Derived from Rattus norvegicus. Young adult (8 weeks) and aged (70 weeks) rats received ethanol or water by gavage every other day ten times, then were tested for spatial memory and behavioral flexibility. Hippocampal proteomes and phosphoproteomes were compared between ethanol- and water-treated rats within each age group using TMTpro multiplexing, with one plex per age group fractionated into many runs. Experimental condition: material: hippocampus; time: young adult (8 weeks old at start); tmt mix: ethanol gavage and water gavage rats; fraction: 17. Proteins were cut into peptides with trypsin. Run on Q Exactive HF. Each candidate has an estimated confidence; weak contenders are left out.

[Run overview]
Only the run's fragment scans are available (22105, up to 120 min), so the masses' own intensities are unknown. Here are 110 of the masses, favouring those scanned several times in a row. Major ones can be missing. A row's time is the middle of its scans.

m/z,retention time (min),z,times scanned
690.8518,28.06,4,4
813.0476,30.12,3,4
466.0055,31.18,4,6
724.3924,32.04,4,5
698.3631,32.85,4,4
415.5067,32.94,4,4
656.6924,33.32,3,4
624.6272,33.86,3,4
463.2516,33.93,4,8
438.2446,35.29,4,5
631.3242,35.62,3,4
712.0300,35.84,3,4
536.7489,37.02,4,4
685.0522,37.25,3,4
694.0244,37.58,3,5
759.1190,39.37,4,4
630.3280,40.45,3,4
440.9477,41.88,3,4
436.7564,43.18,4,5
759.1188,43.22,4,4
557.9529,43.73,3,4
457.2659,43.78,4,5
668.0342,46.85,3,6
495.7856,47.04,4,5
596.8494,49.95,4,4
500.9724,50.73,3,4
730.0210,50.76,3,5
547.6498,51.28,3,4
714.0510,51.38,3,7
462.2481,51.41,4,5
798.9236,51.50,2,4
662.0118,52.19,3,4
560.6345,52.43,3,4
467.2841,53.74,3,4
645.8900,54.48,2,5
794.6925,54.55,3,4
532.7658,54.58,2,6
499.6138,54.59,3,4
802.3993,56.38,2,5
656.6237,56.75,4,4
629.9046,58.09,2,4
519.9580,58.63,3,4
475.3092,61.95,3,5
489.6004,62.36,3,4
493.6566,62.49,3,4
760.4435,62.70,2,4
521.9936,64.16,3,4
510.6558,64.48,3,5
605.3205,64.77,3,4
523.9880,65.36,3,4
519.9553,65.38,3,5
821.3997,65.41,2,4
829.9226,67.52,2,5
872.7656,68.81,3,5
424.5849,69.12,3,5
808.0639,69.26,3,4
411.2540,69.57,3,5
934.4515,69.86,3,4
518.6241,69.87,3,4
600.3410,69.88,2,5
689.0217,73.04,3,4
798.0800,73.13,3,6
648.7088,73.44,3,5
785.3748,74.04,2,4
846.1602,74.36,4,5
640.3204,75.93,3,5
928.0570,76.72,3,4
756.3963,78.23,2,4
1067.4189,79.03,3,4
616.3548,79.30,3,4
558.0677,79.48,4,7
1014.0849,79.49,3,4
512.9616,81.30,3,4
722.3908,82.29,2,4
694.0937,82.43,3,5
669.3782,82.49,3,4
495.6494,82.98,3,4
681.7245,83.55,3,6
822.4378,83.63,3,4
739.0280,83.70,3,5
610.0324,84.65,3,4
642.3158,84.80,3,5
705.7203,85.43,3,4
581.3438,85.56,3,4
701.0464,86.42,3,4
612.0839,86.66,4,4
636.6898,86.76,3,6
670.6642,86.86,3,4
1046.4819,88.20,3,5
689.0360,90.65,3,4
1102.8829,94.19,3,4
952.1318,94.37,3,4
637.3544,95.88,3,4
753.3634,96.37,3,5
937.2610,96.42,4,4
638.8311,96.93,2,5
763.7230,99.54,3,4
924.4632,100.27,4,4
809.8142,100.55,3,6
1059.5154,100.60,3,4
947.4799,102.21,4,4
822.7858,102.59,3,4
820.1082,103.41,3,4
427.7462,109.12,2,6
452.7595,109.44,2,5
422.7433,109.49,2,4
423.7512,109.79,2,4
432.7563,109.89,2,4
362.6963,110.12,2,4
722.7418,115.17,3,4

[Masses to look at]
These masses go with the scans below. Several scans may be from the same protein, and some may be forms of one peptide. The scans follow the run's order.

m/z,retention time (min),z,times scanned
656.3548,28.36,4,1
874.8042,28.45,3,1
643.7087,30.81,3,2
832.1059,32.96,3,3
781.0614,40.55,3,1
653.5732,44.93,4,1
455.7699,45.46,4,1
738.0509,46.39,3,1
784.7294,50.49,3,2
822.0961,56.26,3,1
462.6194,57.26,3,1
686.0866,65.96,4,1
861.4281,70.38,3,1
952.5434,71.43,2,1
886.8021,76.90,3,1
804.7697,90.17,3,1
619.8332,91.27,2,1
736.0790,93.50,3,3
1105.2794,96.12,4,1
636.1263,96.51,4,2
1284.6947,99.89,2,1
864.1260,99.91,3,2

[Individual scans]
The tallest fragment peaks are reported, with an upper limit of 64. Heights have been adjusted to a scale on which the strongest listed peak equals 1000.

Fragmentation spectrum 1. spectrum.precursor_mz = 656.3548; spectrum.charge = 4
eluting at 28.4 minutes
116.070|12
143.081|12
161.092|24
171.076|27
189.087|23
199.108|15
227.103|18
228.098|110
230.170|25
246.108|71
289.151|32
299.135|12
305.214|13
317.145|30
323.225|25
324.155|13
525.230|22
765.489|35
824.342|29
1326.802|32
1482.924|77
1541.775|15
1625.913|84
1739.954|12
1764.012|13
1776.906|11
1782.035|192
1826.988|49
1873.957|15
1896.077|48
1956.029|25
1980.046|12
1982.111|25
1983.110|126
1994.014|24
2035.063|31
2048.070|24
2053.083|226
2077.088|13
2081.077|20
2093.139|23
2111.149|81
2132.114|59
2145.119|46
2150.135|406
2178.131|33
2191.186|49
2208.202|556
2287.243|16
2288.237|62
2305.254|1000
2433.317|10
Best match: TSGAPPESNPSDVK(tmtpro)GEGTRK(tmtpro) - probable, 90%
From: Neurofascin (Nfasc, P97685)
Fragment ions: 161.092 a2+, 171.076 b2-H2O+, 189.087 b2+, 228.098 b3-H2O+, 246.108 b3+, 289.151 a4+, 299.135 b4-H2O+, 305.214 tag ion, 317.145 b4+, 324.155 int(PPE), 525.230 int(PPESN), 765.489 y4+, 824.342 b9-NH3+, 1482.924 y8+, 1764.012 y11-H2O+, 1782.035 y11+, 1896.077 y12+, 1983.110 y13+, 2191.186 y15-H2O+, 2288.237 y16-H2O+

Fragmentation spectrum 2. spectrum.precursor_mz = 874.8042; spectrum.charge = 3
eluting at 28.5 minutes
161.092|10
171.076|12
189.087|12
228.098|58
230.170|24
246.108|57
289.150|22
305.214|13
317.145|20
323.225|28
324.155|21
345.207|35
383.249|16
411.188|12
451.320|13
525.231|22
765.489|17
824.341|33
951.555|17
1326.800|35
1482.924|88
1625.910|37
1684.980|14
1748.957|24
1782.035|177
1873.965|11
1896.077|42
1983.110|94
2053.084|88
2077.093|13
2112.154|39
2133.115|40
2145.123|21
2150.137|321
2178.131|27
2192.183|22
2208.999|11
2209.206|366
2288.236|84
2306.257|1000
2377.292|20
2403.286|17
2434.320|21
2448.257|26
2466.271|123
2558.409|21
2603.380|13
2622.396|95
The same neutral mass as scan 1, in a different charge state and at about the same time. The peaks in common include scan 1's b2+, b3+, b4+, y4+, y8+, y11+, y12+ and y13+.
Best match: TSGAPPESNPSDVK(tmtpro)GEGTRK(tmtpro) - secure, 99%
From: Neurofascin (Nfasc, P97685)
Fragment ions: 161.092 a2+, 171.076 b2-H2O+, 189.087 b2+, 228.098 b3-H2O+, 246.108 b3+, 289.150 a4+, 305.214 tag ion, 317.145 b4+, 324.155 int(PPE), 383.249 y4++, 411.188 int(PPES), 451.320 y1+, 525.231 int(PPESN), 765.489 y4+, 824.341 b9-NH3+, 951.555 y6+, 1482.924 y8+, 1684.980 y10+, 1782.035 y11+, 1896.077 y12+, 1983.110 y13+, 2112.154 y14+, 2192.183 y15-NH3+, 2209.206 y15+, 2288.236 y16-H2O+, 2306.257 y16+, 2377.292 y17+, 2434.320 y18+, 2622.396 prec+

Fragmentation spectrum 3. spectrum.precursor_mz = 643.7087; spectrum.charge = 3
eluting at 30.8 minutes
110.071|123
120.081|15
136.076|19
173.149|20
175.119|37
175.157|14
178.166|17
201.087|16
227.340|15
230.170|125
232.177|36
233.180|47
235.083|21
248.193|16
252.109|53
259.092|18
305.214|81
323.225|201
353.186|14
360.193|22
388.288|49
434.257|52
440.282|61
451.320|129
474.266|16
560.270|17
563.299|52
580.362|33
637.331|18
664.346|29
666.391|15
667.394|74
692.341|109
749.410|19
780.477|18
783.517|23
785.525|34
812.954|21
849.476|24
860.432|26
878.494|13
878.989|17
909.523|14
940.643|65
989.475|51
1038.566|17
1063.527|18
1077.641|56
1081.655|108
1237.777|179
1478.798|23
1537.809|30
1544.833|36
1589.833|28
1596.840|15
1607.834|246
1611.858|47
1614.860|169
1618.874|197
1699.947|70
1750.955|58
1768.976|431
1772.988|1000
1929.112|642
Best match: (tmtpro)-EEEPAEGK(tmtpro)K(tmtpro) - probable, 90%
From: E2 ubiquitin-conjugating enzyme (Ube2q1, F7FI50)
Fragment ions: 305.214 tag ion, 434.257 b1+, 451.320 y1+, 563.299 b2+, 664.346 a3+, 692.341 b3+, 860.432 b5+, 940.643 y3+, 989.475 b6+, 1237.777 y6+, 1478.798 b8+, 1929.112 prec+

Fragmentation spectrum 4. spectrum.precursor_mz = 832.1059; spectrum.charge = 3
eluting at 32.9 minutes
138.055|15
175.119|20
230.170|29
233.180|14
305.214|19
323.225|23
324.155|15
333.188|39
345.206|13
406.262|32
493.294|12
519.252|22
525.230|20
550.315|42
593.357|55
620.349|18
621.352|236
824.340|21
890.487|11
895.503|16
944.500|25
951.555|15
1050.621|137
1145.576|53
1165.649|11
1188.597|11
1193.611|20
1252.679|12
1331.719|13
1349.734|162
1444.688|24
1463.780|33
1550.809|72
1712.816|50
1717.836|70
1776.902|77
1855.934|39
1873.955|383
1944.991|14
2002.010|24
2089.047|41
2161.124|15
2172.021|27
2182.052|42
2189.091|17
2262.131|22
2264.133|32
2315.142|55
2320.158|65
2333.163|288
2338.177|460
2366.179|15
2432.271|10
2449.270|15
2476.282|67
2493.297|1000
Best match: (tmtpro)-TSGAPPESNPSDVK(tmtpro)GEGTR - secure, 99%
From: Neurofascin (Nfasc, P97685)
Fragment ions: 175.119 y1+, 305.214 tag ion, 324.155 int(PPE), 333.188 y3+, 406.262 b1+, 493.294 b2+, 519.252 y5+, 525.230 int(PPESN), 550.315 b3+, 593.357 a4+, 621.352 b4+, 944.500 b7+, 951.555 y6+, 1050.621 y7+, 1145.576 b9+, 1165.649 y8+, 1252.679 y9+, 1331.719 y10-H2O+, 1349.734 y10+, 1444.688 b12+, 1463.780 y11+, 1550.809 y12+, 1776.902 y14+, 1855.934 y15-H2O+, 1873.955 y15+, 1944.991 y16+, 2002.010 y17+, 2089.047 y18+

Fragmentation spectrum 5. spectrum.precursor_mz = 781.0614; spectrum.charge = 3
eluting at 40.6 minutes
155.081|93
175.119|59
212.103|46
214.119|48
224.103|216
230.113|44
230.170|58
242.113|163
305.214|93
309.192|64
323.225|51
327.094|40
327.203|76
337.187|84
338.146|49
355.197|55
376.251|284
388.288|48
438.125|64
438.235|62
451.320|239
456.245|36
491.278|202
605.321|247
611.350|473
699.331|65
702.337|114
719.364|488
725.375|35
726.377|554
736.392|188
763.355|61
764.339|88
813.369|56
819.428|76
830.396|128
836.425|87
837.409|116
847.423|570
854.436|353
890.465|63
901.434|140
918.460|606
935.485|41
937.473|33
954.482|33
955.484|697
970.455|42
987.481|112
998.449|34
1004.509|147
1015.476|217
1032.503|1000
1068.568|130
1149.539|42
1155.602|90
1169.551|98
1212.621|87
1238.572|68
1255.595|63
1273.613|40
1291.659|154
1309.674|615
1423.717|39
Best match: (tmtpro)-ADNNQANPGSITQDC(cam)K(tmtpro) - secure, 99%
From: Double-stranded RNA-binding protein Staufen homolog 2 (Stau2, Q68SB1)
Fragment ions: 155.081 int(PG), 212.103 int(NP), 224.103 int(PGS-H2O), 230.113 int(TQ), 242.113 int(PGS), 305.214 tag ion, 355.197 int(PGSI), 376.251 b1+, 451.320 y1+, 456.245 int(PGSIT), 491.278 b2+, 605.321 b3+, 611.350 y2+, 702.337 b4-NH3+, 719.364 b4+, 726.377 y3+, 819.428 a5+, 830.396 b5-NH3+, 836.425 y4-H2O+, 837.409 y4-NH3+, 847.423 b5+, 854.436 y4+, 890.465 a6+, 901.434 b6-NH3+, 918.460 b6+, 937.473 y5-H2O+, 955.484 y5+, 1004.509 a7+, 1015.476 b7-NH3+, 1032.503 b7+, 1068.568 y6+, 1155.602 y7+, 1169.551 b9-NH3+, 1212.621 y8+, 1255.595 b10-H2O+, 1273.613 b10+, 1291.659 y9-H2O+, 1309.674 y9+, 1423.717 y10+

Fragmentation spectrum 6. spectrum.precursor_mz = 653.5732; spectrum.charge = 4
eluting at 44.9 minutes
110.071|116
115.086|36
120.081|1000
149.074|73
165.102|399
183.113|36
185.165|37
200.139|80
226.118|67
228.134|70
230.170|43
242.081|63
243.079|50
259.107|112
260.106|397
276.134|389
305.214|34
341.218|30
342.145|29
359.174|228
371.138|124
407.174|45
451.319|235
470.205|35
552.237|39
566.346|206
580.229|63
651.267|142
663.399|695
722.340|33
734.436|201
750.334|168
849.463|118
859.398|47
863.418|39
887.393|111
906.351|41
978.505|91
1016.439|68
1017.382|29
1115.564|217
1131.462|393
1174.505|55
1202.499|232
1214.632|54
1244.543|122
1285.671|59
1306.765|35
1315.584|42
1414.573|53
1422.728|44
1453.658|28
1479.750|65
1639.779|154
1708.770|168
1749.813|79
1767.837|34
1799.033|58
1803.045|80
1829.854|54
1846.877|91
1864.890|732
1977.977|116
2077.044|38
Best match: FQMQVLPQC(cam)GHAVHEDAPDK(tmtpro) - secure, 99%
From: Protein phosphatase methylesterase 1 (Ppme1, Q4FZT2)
Fragment ions: 110.071 immonium H, 120.081 immonium F, 200.139 int(QV-CO), 226.118 int(PQ), 228.134 int(QV), 259.107 b2-NH3+, 260.106 int(QM), 276.134 b2+, 305.214 tag ion, 341.218 int(QVL), 359.174 int(MQV), 407.174 b3+, 451.319 y1+, 566.346 y2+, 580.229 int(PQC(cam)GH), 651.267 int(PQC(cam)GHA), 663.399 y3+, 734.436 y4+, 849.463 y5+, 978.505 y6+, 1115.564 y7+, 1214.632 y8+, 1285.671 y9+, 1422.728 y10+, 1479.750 y11+, 1639.779 y12+, 1749.813 y13-H2O+, 1767.837 y13+, 1846.877 y14-H2O+, 1864.890 y14+, 1977.977 y15+, 2077.044 y16+

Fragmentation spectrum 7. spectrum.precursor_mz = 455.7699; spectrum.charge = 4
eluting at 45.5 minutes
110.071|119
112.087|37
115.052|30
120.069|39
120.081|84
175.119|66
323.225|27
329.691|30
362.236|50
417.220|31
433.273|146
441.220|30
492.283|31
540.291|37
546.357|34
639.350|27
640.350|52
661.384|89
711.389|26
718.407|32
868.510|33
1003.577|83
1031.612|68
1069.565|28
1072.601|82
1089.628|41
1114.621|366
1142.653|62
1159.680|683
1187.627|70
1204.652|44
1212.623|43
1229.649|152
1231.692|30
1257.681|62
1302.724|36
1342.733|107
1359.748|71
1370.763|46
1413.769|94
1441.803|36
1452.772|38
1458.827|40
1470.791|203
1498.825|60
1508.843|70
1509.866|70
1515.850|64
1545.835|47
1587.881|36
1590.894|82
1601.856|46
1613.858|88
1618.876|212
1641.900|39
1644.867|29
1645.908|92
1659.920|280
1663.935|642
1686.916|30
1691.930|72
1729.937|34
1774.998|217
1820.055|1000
Best match: no peptide assigned

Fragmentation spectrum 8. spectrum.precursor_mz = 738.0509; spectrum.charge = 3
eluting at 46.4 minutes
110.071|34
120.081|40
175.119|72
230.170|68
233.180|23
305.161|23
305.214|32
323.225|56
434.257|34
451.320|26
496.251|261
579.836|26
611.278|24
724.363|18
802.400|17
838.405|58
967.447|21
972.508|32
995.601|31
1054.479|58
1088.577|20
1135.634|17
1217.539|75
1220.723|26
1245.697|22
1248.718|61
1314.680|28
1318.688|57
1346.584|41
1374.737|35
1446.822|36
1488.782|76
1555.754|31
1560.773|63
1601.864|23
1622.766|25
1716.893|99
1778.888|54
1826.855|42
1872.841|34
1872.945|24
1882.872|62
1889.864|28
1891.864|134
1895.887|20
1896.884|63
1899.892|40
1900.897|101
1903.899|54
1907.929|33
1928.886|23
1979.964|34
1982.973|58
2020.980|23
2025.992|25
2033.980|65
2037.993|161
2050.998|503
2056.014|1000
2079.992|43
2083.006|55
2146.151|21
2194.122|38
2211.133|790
Best match: (tmtpro)-EK(tmtpro)EYSENLDSSFR - secure, 99%
From: Contactin-associated protein like 5-3 (Cntnap5c, Q0V8T4)
Fragment ions: 120.081 immonium F, 175.119 y1+, 305.161 y2-NH3+, 305.214 tag ion, 434.257 b1+, 496.251 y4+, 579.836 b4++, 611.278 y5+, 724.363 y6+, 838.405 y7+, 967.447 y8+, 995.601 b3+, 1054.479 y9+, 1217.539 y10+, 1245.697 b5+, 1346.584 y11+, 1374.737 b6+, 1488.782 b7+, 1601.864 b8+, 1716.893 b9+, 1778.888 y12+, 1872.945 b11-H2O+

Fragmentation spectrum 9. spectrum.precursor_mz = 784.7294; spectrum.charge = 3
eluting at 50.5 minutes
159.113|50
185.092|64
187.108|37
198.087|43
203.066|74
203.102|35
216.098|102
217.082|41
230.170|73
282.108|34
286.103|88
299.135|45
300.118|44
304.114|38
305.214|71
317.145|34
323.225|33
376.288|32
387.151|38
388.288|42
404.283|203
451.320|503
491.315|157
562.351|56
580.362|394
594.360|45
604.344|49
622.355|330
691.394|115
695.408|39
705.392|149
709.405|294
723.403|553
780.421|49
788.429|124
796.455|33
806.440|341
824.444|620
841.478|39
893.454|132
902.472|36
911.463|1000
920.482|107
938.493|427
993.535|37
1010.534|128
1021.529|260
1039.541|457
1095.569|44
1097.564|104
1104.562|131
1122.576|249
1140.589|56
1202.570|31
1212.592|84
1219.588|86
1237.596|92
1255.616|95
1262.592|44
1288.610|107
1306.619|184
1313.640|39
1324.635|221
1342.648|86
Best match: (tmtpro)-VSMTTNTTDSVSDEEK(tmtpro) - secure, 99%
From: Dual E2 ubiquitin-conjugating enzyme/E3 ubiquitin-protein ligase BIRC6 (Birc6, A0A0G2JZ53)
Fragment ions: 159.113 int(SV-CO), 185.092 int(TT-H2O), 187.108 int(SV), 198.087 int(TN-H2O), 203.066 int(DS), 203.102 int(TT), 216.098 int(TN), 217.082 int(TD), 286.103 int(TDS-H2O), 299.135 int(TTN-H2O), 304.114 int(TDS), 305.214 tag ion, 317.145 int(TTN), 376.288 a1+, 404.283 b1+, 451.320 y1+, 491.315 b2+, 562.351 y2-H2O+, 580.362 y2+, 594.360 a3+, 604.344 b3-H2O+, 622.355 b3+, 691.394 y3-H2O+, 695.408 a4+, 705.392 b4-H2O+, 709.405 y3+, 723.403 b4+, 796.455 a5+, 806.440 b5-H2O+, 824.444 b5+, 893.454 y5-H2O+, 911.463 y5+, 920.482 b6-H2O+, 938.493 b6+, 1010.534 y6+, 1021.529 b7-H2O+, 1039.541 b7+, 1097.564 y7+, 1122.576 b8-H2O+, 1140.589 b8+, 1212.592 y8+, 1237.596 b9-H2O+, 1255.616 b9+, 1313.640 y9+, 1324.635 b10-H2O+, 1342.648 b10+

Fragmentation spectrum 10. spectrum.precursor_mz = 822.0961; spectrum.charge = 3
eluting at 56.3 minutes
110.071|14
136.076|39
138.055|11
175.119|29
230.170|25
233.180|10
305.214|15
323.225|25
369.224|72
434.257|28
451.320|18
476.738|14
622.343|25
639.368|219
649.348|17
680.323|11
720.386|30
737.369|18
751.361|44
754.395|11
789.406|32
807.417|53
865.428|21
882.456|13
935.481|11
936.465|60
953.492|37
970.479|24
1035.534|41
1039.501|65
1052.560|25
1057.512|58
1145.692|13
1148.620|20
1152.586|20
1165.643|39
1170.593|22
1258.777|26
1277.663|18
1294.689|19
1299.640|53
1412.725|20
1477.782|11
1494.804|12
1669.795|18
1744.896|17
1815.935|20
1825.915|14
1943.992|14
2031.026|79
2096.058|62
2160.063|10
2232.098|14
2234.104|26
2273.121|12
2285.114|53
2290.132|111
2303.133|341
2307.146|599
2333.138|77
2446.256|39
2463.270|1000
Best match: (tmtpro)-ESQASYSLELVAQDGGRPPR - secure, 99%
From: Protocadherin-8 (Pcdh8, D3ZE55)
Fragment ions: 136.076 immonium Y, 175.119 y1+, 305.214 tag ion, 369.224 y3+, 434.257 b1+, 622.343 y6-NH3+, 639.368 y6+, 649.348 b3+, 720.386 b4+, 737.369 y7-NH3+, 754.395 y7+, 789.406 b5-H2O+, 807.417 b5+, 865.428 y8-NH3+, 882.456 y8+, 935.481 y9-H2O+, 936.465 y9-NH3+, 953.492 y9+, 970.479 b6+, 1035.534 y10-NH3+, 1039.501 b7-H2O+, 1052.560 y10+, 1057.512 b7+, 1148.620 y11-NH3+, 1152.586 b8-H2O+, 1165.643 y11+, 1170.593 b8+, 1277.663 y12-NH3+, 1294.689 y12+, 1299.640 b9+, 1412.725 b10+, 1477.782 y14-NH3+, 1494.804 y14+, 1744.896 y16+, 1815.935 y17+, 1825.915 b14+, 1943.992 y18+, 2031.026 y19+, 2096.058 b17+, 2273.121 b19-NH3+

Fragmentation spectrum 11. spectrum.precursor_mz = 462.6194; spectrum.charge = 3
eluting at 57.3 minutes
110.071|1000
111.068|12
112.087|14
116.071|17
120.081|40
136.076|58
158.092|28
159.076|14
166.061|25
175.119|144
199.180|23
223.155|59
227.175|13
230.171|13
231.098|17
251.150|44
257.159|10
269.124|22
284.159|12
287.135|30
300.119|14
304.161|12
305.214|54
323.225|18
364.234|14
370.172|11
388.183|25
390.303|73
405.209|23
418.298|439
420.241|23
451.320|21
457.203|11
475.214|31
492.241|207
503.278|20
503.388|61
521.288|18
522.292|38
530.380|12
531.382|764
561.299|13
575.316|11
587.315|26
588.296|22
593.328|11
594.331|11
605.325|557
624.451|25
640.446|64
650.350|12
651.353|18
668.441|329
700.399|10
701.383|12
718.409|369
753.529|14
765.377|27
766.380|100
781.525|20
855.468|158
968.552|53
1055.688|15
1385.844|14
Best match: (tmtpro)-LIHILSTER - secure, 99%
From: Dual E2 ubiquitin-conjugating enzyme/E3 ubiquitin-protein ligase BIRC6 (Birc6, A0A0G2JZ53)
Fragment ions: 110.071 immonium H, 112.087 immonium R-NH3, 158.092 y1-NH3+, 175.119 y1+, 199.180 int(IL-CO), 223.155 int(IH-CO), 227.175 int(IL), 231.098 int(TE), 251.150 int(IH), 287.135 y2-NH3+, 304.161 y2+, 305.214 tag ion, 364.234 int(IHI), 388.183 y3-NH3+, 390.303 a1+, 405.209 y3+, 418.298 b1+, 475.214 y4-NH3+, 492.241 y4+, 503.388 a2+, 531.382 b2+, 587.315 y5-H2O+, 588.296 y5-NH3+, 605.325 y5+, 640.446 a3+, 668.441 b3+, 700.399 y6-H2O+, 701.383 y6-NH3+, 718.409 y6+, 753.529 a4+, 781.525 b4+, 855.468 y7+, 968.552 y8+, 1385.844 prec+

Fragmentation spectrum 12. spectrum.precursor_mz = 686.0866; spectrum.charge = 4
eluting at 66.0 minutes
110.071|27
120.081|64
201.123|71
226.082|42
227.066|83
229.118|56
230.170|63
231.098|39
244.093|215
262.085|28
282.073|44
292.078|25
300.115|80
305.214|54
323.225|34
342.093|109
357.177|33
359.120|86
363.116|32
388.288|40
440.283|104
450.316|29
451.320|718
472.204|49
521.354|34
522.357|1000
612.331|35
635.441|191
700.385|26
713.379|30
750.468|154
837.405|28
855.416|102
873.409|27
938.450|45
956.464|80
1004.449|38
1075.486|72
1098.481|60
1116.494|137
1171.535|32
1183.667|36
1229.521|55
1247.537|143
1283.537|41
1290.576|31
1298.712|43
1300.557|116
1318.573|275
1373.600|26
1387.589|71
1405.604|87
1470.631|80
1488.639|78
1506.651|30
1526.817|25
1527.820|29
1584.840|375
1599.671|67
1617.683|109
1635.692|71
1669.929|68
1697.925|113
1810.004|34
Best match: (tmtpro)-DQGSYTC(cam)MASTELDQDLAK(tmtpro) - secure, 99%
From: Neurofascin (Nfasc, P97685)
Fragment ions: 201.123 int(LD-CO), 229.118 int(LD), 231.098 int(TE), 244.093 int(DQ), 262.085 int(TC(cam)), 292.078 int(C(cam)M), 305.214 tag ion, 357.177 int(LDQ), 359.120 int(DQD), 363.116 int(C(cam)MA), 451.320 y1+, 472.204 int(LDQD), 522.357 y2+, 635.441 y3+, 750.468 y4+, 837.405 b5-H2O+, 855.416 b5+, 938.450 b6-H2O+, 956.464 b6+, 1098.481 b7-H2O+, 1116.494 b7+, 1229.521 b8-H2O+, 1247.537 b8+, 1290.576 a9+, 1300.557 b9-H2O+, 1318.573 b9+, 1387.589 b10-H2O+, 1405.604 b10+, 1488.639 b11-H2O+, 1506.651 b11+, 1617.683 b12-H2O+, 1635.692 b12+

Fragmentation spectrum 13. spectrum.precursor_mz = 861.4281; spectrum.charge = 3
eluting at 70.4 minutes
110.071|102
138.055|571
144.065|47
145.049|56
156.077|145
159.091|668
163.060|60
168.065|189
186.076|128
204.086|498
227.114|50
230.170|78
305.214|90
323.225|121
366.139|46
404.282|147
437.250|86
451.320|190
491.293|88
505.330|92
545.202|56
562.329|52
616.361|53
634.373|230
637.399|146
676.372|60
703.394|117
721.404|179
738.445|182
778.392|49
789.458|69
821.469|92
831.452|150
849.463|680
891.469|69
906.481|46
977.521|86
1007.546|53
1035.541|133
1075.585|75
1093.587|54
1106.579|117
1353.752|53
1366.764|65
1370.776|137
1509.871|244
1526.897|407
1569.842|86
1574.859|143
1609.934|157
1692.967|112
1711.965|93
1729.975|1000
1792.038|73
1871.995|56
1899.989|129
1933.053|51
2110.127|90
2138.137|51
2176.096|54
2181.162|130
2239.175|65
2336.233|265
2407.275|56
Best match: (tmtpro)-WAN(HexNAc2Hex4)ITWK(tmtpro) with an M+1 precursor - probable, 90%
From: Neurofascin (Nfasc, P97685)
Fragment ions: 138.055 oxonium HexNAc fragment, 144.065 oxonium HexNAc fragment, 159.091 immonium W, 168.065 oxonium HexNAc-2H2O, 186.076 oxonium HexNAc-H2O, 204.086 oxonium HexNAc, 305.214 tag ion, 366.139 oxonium HexHexNAc, 451.320 y1+, 491.293 b1+, 562.329 b2+, 637.399 y2+, 676.372 b3+, 738.445 y3+, 789.458 b4+, 1526.897 Y0+, 1729.975 Y1+, 1933.053 Y2+

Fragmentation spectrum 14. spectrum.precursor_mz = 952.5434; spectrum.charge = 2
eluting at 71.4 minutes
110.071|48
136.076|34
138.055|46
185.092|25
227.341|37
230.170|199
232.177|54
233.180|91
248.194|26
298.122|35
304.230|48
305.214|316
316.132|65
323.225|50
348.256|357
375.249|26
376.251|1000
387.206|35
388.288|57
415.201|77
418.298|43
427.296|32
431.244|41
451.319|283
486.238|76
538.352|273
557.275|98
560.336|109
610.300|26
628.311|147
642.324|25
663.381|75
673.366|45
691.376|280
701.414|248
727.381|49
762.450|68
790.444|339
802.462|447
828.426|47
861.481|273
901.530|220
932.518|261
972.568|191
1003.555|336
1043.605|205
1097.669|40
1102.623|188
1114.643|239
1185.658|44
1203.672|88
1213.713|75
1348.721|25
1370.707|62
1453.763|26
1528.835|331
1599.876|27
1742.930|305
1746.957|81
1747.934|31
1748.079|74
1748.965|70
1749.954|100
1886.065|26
Best match: (tmtpro)-APSMVAAAVTYSK(tmtpro) - secure, 99%
From: ATP synthase F(0) complex subunit g, mitochondrial (Atp5mg, Q6PDU7)
Fragment ions: 136.076 immonium Y, 185.092 int(PS), 298.122 int(PSM-H2O), 305.214 tag ion, 316.132 int(PSM), 348.256 a1+, 376.251 b1+, 415.201 int(PSMV), 451.319 y1+, 486.238 int(PSMVA), 538.352 y2+, 557.275 int(PSMVAA), 560.336 b3+, 663.381 a4+, 673.366 b4-H2O+, 691.376 b4+, 701.414 y3+, 762.450 a5+, 790.444 b5+, 802.462 y4+, 861.481 b6+, 901.530 y5+, 932.518 b7+, 972.568 y6+, 1003.555 b8+, 1043.605 y7+, 1102.623 b9+, 1114.643 y8+, 1185.658 b10-H2O+, 1203.672 b10+, 1213.713 y9+, 1348.721 b11-H2O+, 1453.763 b12+, 1528.835 y12+

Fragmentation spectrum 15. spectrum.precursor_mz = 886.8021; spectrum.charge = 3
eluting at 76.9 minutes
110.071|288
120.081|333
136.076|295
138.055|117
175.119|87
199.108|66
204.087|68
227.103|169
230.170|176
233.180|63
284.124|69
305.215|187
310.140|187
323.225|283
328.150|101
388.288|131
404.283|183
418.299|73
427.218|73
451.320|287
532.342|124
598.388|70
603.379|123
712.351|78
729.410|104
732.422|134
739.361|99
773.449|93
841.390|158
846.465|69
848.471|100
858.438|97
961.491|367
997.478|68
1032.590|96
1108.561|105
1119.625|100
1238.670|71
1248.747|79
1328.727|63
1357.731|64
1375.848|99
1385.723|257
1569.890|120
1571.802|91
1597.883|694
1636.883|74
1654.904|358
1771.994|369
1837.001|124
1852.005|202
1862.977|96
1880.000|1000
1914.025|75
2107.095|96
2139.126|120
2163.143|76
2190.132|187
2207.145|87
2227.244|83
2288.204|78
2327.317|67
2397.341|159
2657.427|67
Best match: (tmtpro)-VQAENDFGK(tmtpro)GPEPETVIGY - secure, 99%
From: Neurofascin (Nfasc, P97685)
Fragment ions: 120.081 immonium F, 136.076 immonium Y, 284.124 int(GPE), 305.215 tag ion, 310.140 int(PET-H2O), 328.150 int(PET), 404.283 b1+, 427.218 int(PETV), 532.342 b2+, 603.379 b3+, 732.422 b4+, 846.465 b5+, 961.491 b6+, 1108.561 b7+, 1569.890 a9+, 1597.883 b9+, 1636.883 b10-H2O+, 1654.904 b10+, 1862.977 b12-H2O+, 2107.095 b14+, 2190.132 b15-H2O+

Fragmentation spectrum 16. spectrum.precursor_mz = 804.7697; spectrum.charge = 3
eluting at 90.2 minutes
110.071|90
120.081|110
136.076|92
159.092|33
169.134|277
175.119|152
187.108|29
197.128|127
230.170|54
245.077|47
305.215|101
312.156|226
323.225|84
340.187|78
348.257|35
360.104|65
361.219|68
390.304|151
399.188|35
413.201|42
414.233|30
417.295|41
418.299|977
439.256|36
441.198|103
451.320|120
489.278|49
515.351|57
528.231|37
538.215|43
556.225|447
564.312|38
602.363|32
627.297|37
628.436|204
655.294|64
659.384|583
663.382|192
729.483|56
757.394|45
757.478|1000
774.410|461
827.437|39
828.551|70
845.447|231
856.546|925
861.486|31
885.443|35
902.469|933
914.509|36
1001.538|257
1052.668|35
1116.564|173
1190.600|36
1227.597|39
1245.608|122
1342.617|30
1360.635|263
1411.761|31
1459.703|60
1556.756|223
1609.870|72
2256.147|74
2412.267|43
Best match: (tmtpro)-IPLEVPVDEDVGAN(deam)GLQSVR - secure, 99%
From: Protocadherin-8 (Pcdh8, D3ZE55)
Fragment ions: 169.134 int(VP-CO), 175.119 y1+, 187.108 int(SV), 197.128 int(VP), 245.077 int(DE), 305.215 tag ion, 312.156 int(PVD), 340.187 int(PLE), 360.104 int(DED), 361.219 y3+, 390.304 a1+, 418.299 b1+, 439.256 int(PLEV), 441.198 int(PVDE), 489.278 y4+, 515.351 b2+, 556.225 int(PVDED), 602.363 y5+, 628.436 b3+, 655.294 int(PVDEDV), 659.384 y6+, 729.483 a4+, 757.478 b4+, 774.410 y7+, 827.437 y8-H2O+, 828.551 a5+, 845.447 y8+, 856.546 b5+, 885.443 y9-NH3+, 902.469 y9+, 1001.538 y10+, 1052.668 b7+, 1116.564 y11+, 1227.597 y12-H2O+, 1245.608 y12+, 1342.617 y13-H2O+, 1360.635 y13+, 1411.761 b10+, 1459.703 y14+, 1556.756 y15+

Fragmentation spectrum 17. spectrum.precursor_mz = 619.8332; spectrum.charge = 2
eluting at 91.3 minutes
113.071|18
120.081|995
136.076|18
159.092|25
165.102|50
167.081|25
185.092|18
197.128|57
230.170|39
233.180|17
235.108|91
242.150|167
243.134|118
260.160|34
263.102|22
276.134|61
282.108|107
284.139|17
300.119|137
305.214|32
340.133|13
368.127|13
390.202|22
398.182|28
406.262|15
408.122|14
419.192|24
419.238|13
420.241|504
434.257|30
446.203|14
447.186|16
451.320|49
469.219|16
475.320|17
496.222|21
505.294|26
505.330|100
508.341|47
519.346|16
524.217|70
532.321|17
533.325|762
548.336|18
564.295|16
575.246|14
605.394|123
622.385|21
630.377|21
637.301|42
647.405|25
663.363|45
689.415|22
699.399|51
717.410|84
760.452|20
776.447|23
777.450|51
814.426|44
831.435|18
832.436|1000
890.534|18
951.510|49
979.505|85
Best match: (tmtpro)-DIPSDFQL - secure, 99%
From: Dual E2 ubiquitin-conjugating enzyme/E3 ubiquitin-protein ligase BIRC6 (Birc6, A0A0G2JZ53)
Fragment ions: 120.081 immonium F, 167.081 int(PS-H2O), 185.092 int(PS), 235.108 int(DF-CO), 242.150 y2-H2O+, 243.134 y2-NH3+, 260.160 y2+, 263.102 int(DF), 276.134 int(FQ), 282.108 int(PSD-H2O), 300.119 int(PSD), 305.214 tag ion, 390.202 y3-NH3+, 420.241 b1+, 447.186 int(PSDF), 505.330 a2+, 533.325 b2+, 575.246 int(PSDFQ), 630.377 b3+, 689.415 a4+, 699.399 b4-H2O+, 717.410 b4+, 814.426 b5-H2O+, 832.436 b5+, 951.510 a6+, 979.505 b6+
Likely interfering peptide: (tmtpro)-GSDVIIMLVGNK(tmtpro) (3+, m/z 618.71): 451.320 y1+, 564.295 b3+, 622.385 y3+, 663.363 b4+, 776.447 b5+

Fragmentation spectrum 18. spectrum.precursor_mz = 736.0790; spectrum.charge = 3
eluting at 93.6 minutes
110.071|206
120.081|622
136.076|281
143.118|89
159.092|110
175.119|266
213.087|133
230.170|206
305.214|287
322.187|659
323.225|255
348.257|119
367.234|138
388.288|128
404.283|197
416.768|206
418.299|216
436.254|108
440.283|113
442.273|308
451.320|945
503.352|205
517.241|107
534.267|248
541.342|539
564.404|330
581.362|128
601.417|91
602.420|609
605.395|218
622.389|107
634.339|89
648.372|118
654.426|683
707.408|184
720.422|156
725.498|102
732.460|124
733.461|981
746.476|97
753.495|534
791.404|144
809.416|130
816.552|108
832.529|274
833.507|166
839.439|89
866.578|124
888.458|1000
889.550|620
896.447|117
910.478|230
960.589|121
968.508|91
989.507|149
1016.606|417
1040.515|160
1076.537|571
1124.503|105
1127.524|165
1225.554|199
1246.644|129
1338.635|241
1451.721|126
Best match: (tmtpro)-VVVMVGAGISTPSGIPDFR - secure, 99%
From: Sirtuin 3 (Sirt3, A0A8I5XWT5)
Fragment ions: 120.081 immonium F, 175.119 y1+, 213.087 int(PD), 305.214 tag ion, 322.187 y2+, 404.283 b1+, 503.352 b2+, 517.241 y4-NH3+, 534.267 y4+, 602.420 b3+, 733.461 b4+, 791.404 y7+, 832.529 b5+, 888.458 y8+, 889.550 b6+, 960.589 b7+, 989.507 y9+, 1076.537 y10+, 1246.644 y12+

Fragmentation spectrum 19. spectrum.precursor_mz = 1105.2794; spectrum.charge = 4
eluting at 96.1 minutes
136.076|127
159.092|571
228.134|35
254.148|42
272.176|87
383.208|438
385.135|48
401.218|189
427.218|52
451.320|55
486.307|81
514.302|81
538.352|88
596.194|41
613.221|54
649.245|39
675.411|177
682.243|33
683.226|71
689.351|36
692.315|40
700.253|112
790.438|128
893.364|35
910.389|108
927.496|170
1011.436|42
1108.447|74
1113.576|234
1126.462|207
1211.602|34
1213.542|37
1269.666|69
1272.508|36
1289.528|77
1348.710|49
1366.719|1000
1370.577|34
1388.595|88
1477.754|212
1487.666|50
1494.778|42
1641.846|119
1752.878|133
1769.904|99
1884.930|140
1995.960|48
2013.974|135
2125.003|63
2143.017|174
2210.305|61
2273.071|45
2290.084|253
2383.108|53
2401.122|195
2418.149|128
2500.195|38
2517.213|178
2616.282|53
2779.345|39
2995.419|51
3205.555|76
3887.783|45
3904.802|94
Best match: LTWIPGDDNNSPITDYVVQFEEDQFQPGVWHDHSK(tmtpro) - secure, 99%
From: Neurofascin (Nfasc, P97685)
Fragment ions: 136.076 immonium Y, 159.092 immonium W, 228.134 int(VQ), 254.148 int(PGV), 383.208 b3-H2O+, 385.135 int(PGDD), 401.218 b3+, 427.218 int(PITD), 451.320 y1+, 486.307 a4+, 514.302 b4+, 538.352 y2+, 613.221 int(PGDDNN), 675.411 y3+, 689.351 int(PITDYV), 692.315 int(PGVWHD), 790.438 y4+, 927.496 y5+, 1113.576 y6+, 1213.542 b11+, 1269.666 y8+, 1348.710 y9-H2O+, 1366.719 y9+, 1477.754 y10-NH3+, 1494.778 y10+, 1641.846 y11+, 1752.878 y12-NH3+, 1769.904 y12+, 1884.930 y13+, 1995.960 y14-H2O+, 2013.974 y14+, 2125.003 y15-H2O+, 2143.017 y15+, 2273.071 y16-NH3+, 2290.084 y16+, 2401.122 y17-NH3+, 2418.149 y17+, 2500.195 y18-NH3+, 2517.213 y18+, 2616.282 y19+, 2779.345 y20+, 2995.419 y22+, 3205.555 y24+, 3887.783 y31-NH3+, 3904.802 y31+

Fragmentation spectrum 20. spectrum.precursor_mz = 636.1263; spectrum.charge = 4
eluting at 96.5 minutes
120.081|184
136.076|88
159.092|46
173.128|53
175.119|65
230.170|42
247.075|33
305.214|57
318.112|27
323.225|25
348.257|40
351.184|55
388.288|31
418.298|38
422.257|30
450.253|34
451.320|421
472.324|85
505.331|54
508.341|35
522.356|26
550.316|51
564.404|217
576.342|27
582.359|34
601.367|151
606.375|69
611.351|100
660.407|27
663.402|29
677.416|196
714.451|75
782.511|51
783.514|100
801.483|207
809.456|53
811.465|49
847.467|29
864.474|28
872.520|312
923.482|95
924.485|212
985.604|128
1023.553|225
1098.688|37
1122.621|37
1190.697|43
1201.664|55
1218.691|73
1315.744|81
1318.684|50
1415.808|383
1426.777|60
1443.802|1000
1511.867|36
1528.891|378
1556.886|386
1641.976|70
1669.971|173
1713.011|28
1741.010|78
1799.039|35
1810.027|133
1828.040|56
Best match: (tmtpro)-RDERPLFPQILASIELLAR - secure, 99%
From: non-specific serine/threonine protein kinase (Braf, A0ABK0LDY4)
Fragment ions: 120.081 immonium F, 175.119 y1+, 305.214 tag ion, 472.324 y4+, 576.342 b2+, 601.367 y5+, 714.451 y6+, 801.483 y7+, 872.520 y8+, 985.604 y9+, 1098.688 y10+, 1190.697 a7+, 1201.664 b7-NH3+, 1218.691 b7+, 1315.744 b8+, 1415.808 a9+, 1426.777 b9-NH3+, 1443.802 b9+, 1528.891 a10+, 1556.886 b10+, 1641.976 a11+, 1669.971 b11+, 1713.011 a12+, 1741.010 b12+, 1810.027 b13-H2O+, 1828.040 b13+

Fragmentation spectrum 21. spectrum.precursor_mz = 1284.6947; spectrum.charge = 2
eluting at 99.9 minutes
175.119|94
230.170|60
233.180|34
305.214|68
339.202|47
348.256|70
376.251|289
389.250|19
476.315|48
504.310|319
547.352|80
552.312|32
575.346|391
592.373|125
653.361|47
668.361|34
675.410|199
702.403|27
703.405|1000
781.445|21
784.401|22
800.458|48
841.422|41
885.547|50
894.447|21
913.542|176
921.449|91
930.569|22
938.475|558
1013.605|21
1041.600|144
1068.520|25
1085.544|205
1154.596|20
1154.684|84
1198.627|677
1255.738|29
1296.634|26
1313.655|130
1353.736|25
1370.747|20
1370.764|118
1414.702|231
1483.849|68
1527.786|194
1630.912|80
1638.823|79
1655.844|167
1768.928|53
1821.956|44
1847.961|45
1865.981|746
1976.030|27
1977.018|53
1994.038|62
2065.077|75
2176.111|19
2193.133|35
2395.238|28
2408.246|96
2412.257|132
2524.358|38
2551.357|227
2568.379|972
Best match: (tmtpro)-AQAQPIQLTDLFPGMTYTLR - secure, 99%
From: Neurofascin (Nfasc, P97685)
Fragment ions: 175.119 y1+, 305.214 tag ion, 339.202 int(QPI), 348.256 a1+, 376.251 b1+, 389.250 y3+, 476.315 a2+, 504.310 b2+, 547.352 a3+, 552.312 y4+, 575.346 b3+, 653.361 y5+, 668.361 int(PIQLTD), 675.410 a4+, 703.405 b4+, 784.401 y6+, 800.458 b5+, 841.422 y7+, 885.547 a6+, 913.542 b6+, 921.449 y8-NH3+, 938.475 y8+, 1013.605 a7+, 1041.600 b7+, 1068.520 y9-NH3+, 1085.544 y9+, 1154.684 b8+, 1198.627 y10+, 1255.738 b9+, 1296.634 y11-NH3+, 1313.655 y11+, 1353.736 b10-NH3+, 1370.764 b10+, 1414.702 y12+, 1483.849 b11+, 1527.786 y13+, 1630.912 b12+, 1638.823 y14-NH3+, 1655.844 y14+, 1768.928 y15+, 1847.961 y16-H2O+, 1865.981 y16+, 1976.030 y17-H2O+, 1977.018 y17-NH3+, 1994.038 y17+, 2065.077 y18+, 2176.111 y19-NH3+, 2193.133 y19+, 2568.379 prec+

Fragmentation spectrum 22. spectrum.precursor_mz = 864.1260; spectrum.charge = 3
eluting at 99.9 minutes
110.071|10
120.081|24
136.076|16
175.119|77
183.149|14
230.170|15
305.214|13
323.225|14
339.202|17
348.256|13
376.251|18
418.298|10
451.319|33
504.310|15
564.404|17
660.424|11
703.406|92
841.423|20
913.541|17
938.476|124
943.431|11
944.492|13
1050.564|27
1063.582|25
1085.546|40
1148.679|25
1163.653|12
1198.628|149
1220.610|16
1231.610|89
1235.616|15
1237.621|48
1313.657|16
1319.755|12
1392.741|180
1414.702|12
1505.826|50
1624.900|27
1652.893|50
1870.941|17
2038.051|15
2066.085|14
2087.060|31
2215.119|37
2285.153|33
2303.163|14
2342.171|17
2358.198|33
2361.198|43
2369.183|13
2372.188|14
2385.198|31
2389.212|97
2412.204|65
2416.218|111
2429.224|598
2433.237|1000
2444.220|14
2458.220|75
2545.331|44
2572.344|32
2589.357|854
Best match: none found

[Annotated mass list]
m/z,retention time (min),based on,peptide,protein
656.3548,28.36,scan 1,TSGAPPESNPSDVK(tmtpro)GEGTRK(tmtpro),Nfasc
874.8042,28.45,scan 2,TSGAPPESNPSDVK(tmtpro)GEGTRK(tmtpro),Nfasc
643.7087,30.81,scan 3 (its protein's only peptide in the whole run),(tmtpro)-EEEPAEGK(tmtpro)K(tmtpro),Ube2q1 (rests on one peptide)
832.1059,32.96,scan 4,(tmtpro)-TSGAPPESNPSDVK(tmtpro)GEGTR,Nfasc
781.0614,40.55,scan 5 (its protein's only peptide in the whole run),(tmtpro)-ADNNQANPGSITQDC(cam)K(tmtpro),Stau2 (rests on one peptide)
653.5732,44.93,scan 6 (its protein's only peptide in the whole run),FQMQVLPQC(cam)GHAVHEDAPDK(tmtpro),Ppme1 (rests on one peptide)
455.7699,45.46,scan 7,no label,-
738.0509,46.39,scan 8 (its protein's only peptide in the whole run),(tmtpro)-EK(tmtpro)EYSENLDSSFR,Cntnap5c (rests on one peptide)
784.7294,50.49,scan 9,(tmtpro)-VSMTTNTTDSVSDEEK(tmtpro),Birc6
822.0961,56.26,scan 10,(tmtpro)-ESQASYSLELVAQDGGRPPR,Pcdh8
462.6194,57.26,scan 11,(tmtpro)-LIHILSTER,Birc6
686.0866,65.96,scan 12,(tmtpro)-DQGSYTC(cam)MASTELDQDLAK(tmtpro),Nfasc
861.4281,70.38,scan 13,(tmtpro)-WAN(HexNAc2Hex4)ITWK(tmtpro) with an M+1 precursor,Nfasc
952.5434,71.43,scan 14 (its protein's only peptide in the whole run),(tmtpro)-APSMVAAAVTYSK(tmtpro),Atp5mg (rests on one peptide)
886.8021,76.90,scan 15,(tmtpro)-VQAENDFGK(tmtpro)GPEPETVIGY,Nfasc
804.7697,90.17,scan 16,(tmtpro)-IPLEVPVDEDVGAN(deam)GLQSVR,Pcdh8
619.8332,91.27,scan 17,(tmtpro)-DIPSDFQL,Birc6
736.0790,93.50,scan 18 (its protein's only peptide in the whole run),(tmtpro)-VVVMVGAGISTPSGIPDFR,Sirt3 (rests on one peptide)
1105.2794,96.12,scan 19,LTWIPGDDNNSPITDYVVQFEEDQFQPGVWHDHSK(tmtpro),Nfasc
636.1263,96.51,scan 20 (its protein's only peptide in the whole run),(tmtpro)-RDERPLFPQILASIELLAR,Braf (rests on one peptide)
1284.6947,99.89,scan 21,(tmtpro)-AQAQPIQLTDLFPGMTYTLR,Nfasc
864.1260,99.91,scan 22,no label,-

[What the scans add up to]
- Scans 1, 2, 4, 12, 13, 15, 19 and 21: 7 peptides of Neurofascin (Nfasc, P97685). These scans cover residues 586-604, 646-680, 722-741, 801-819, 1024-1030 and 1057-1076 of its 1240 residues.
- Scans 9, 11 and 17: 3 peptides of Dual E2 ubiquitin-conjugating enzyme/E3 ubiquitin-protein ligase BIRC6 (Birc6, A0A0G2JZ53). These scans cover residues 2905-2913, 3034-3049 and 4942-4949 of its 4949 residues.
- Scans 10 and 16: 2 peptides of Protocadherin-8 (Pcdh8, D3ZE55). These scans cover residues 154-173 and 206-225 of its 1069 residues.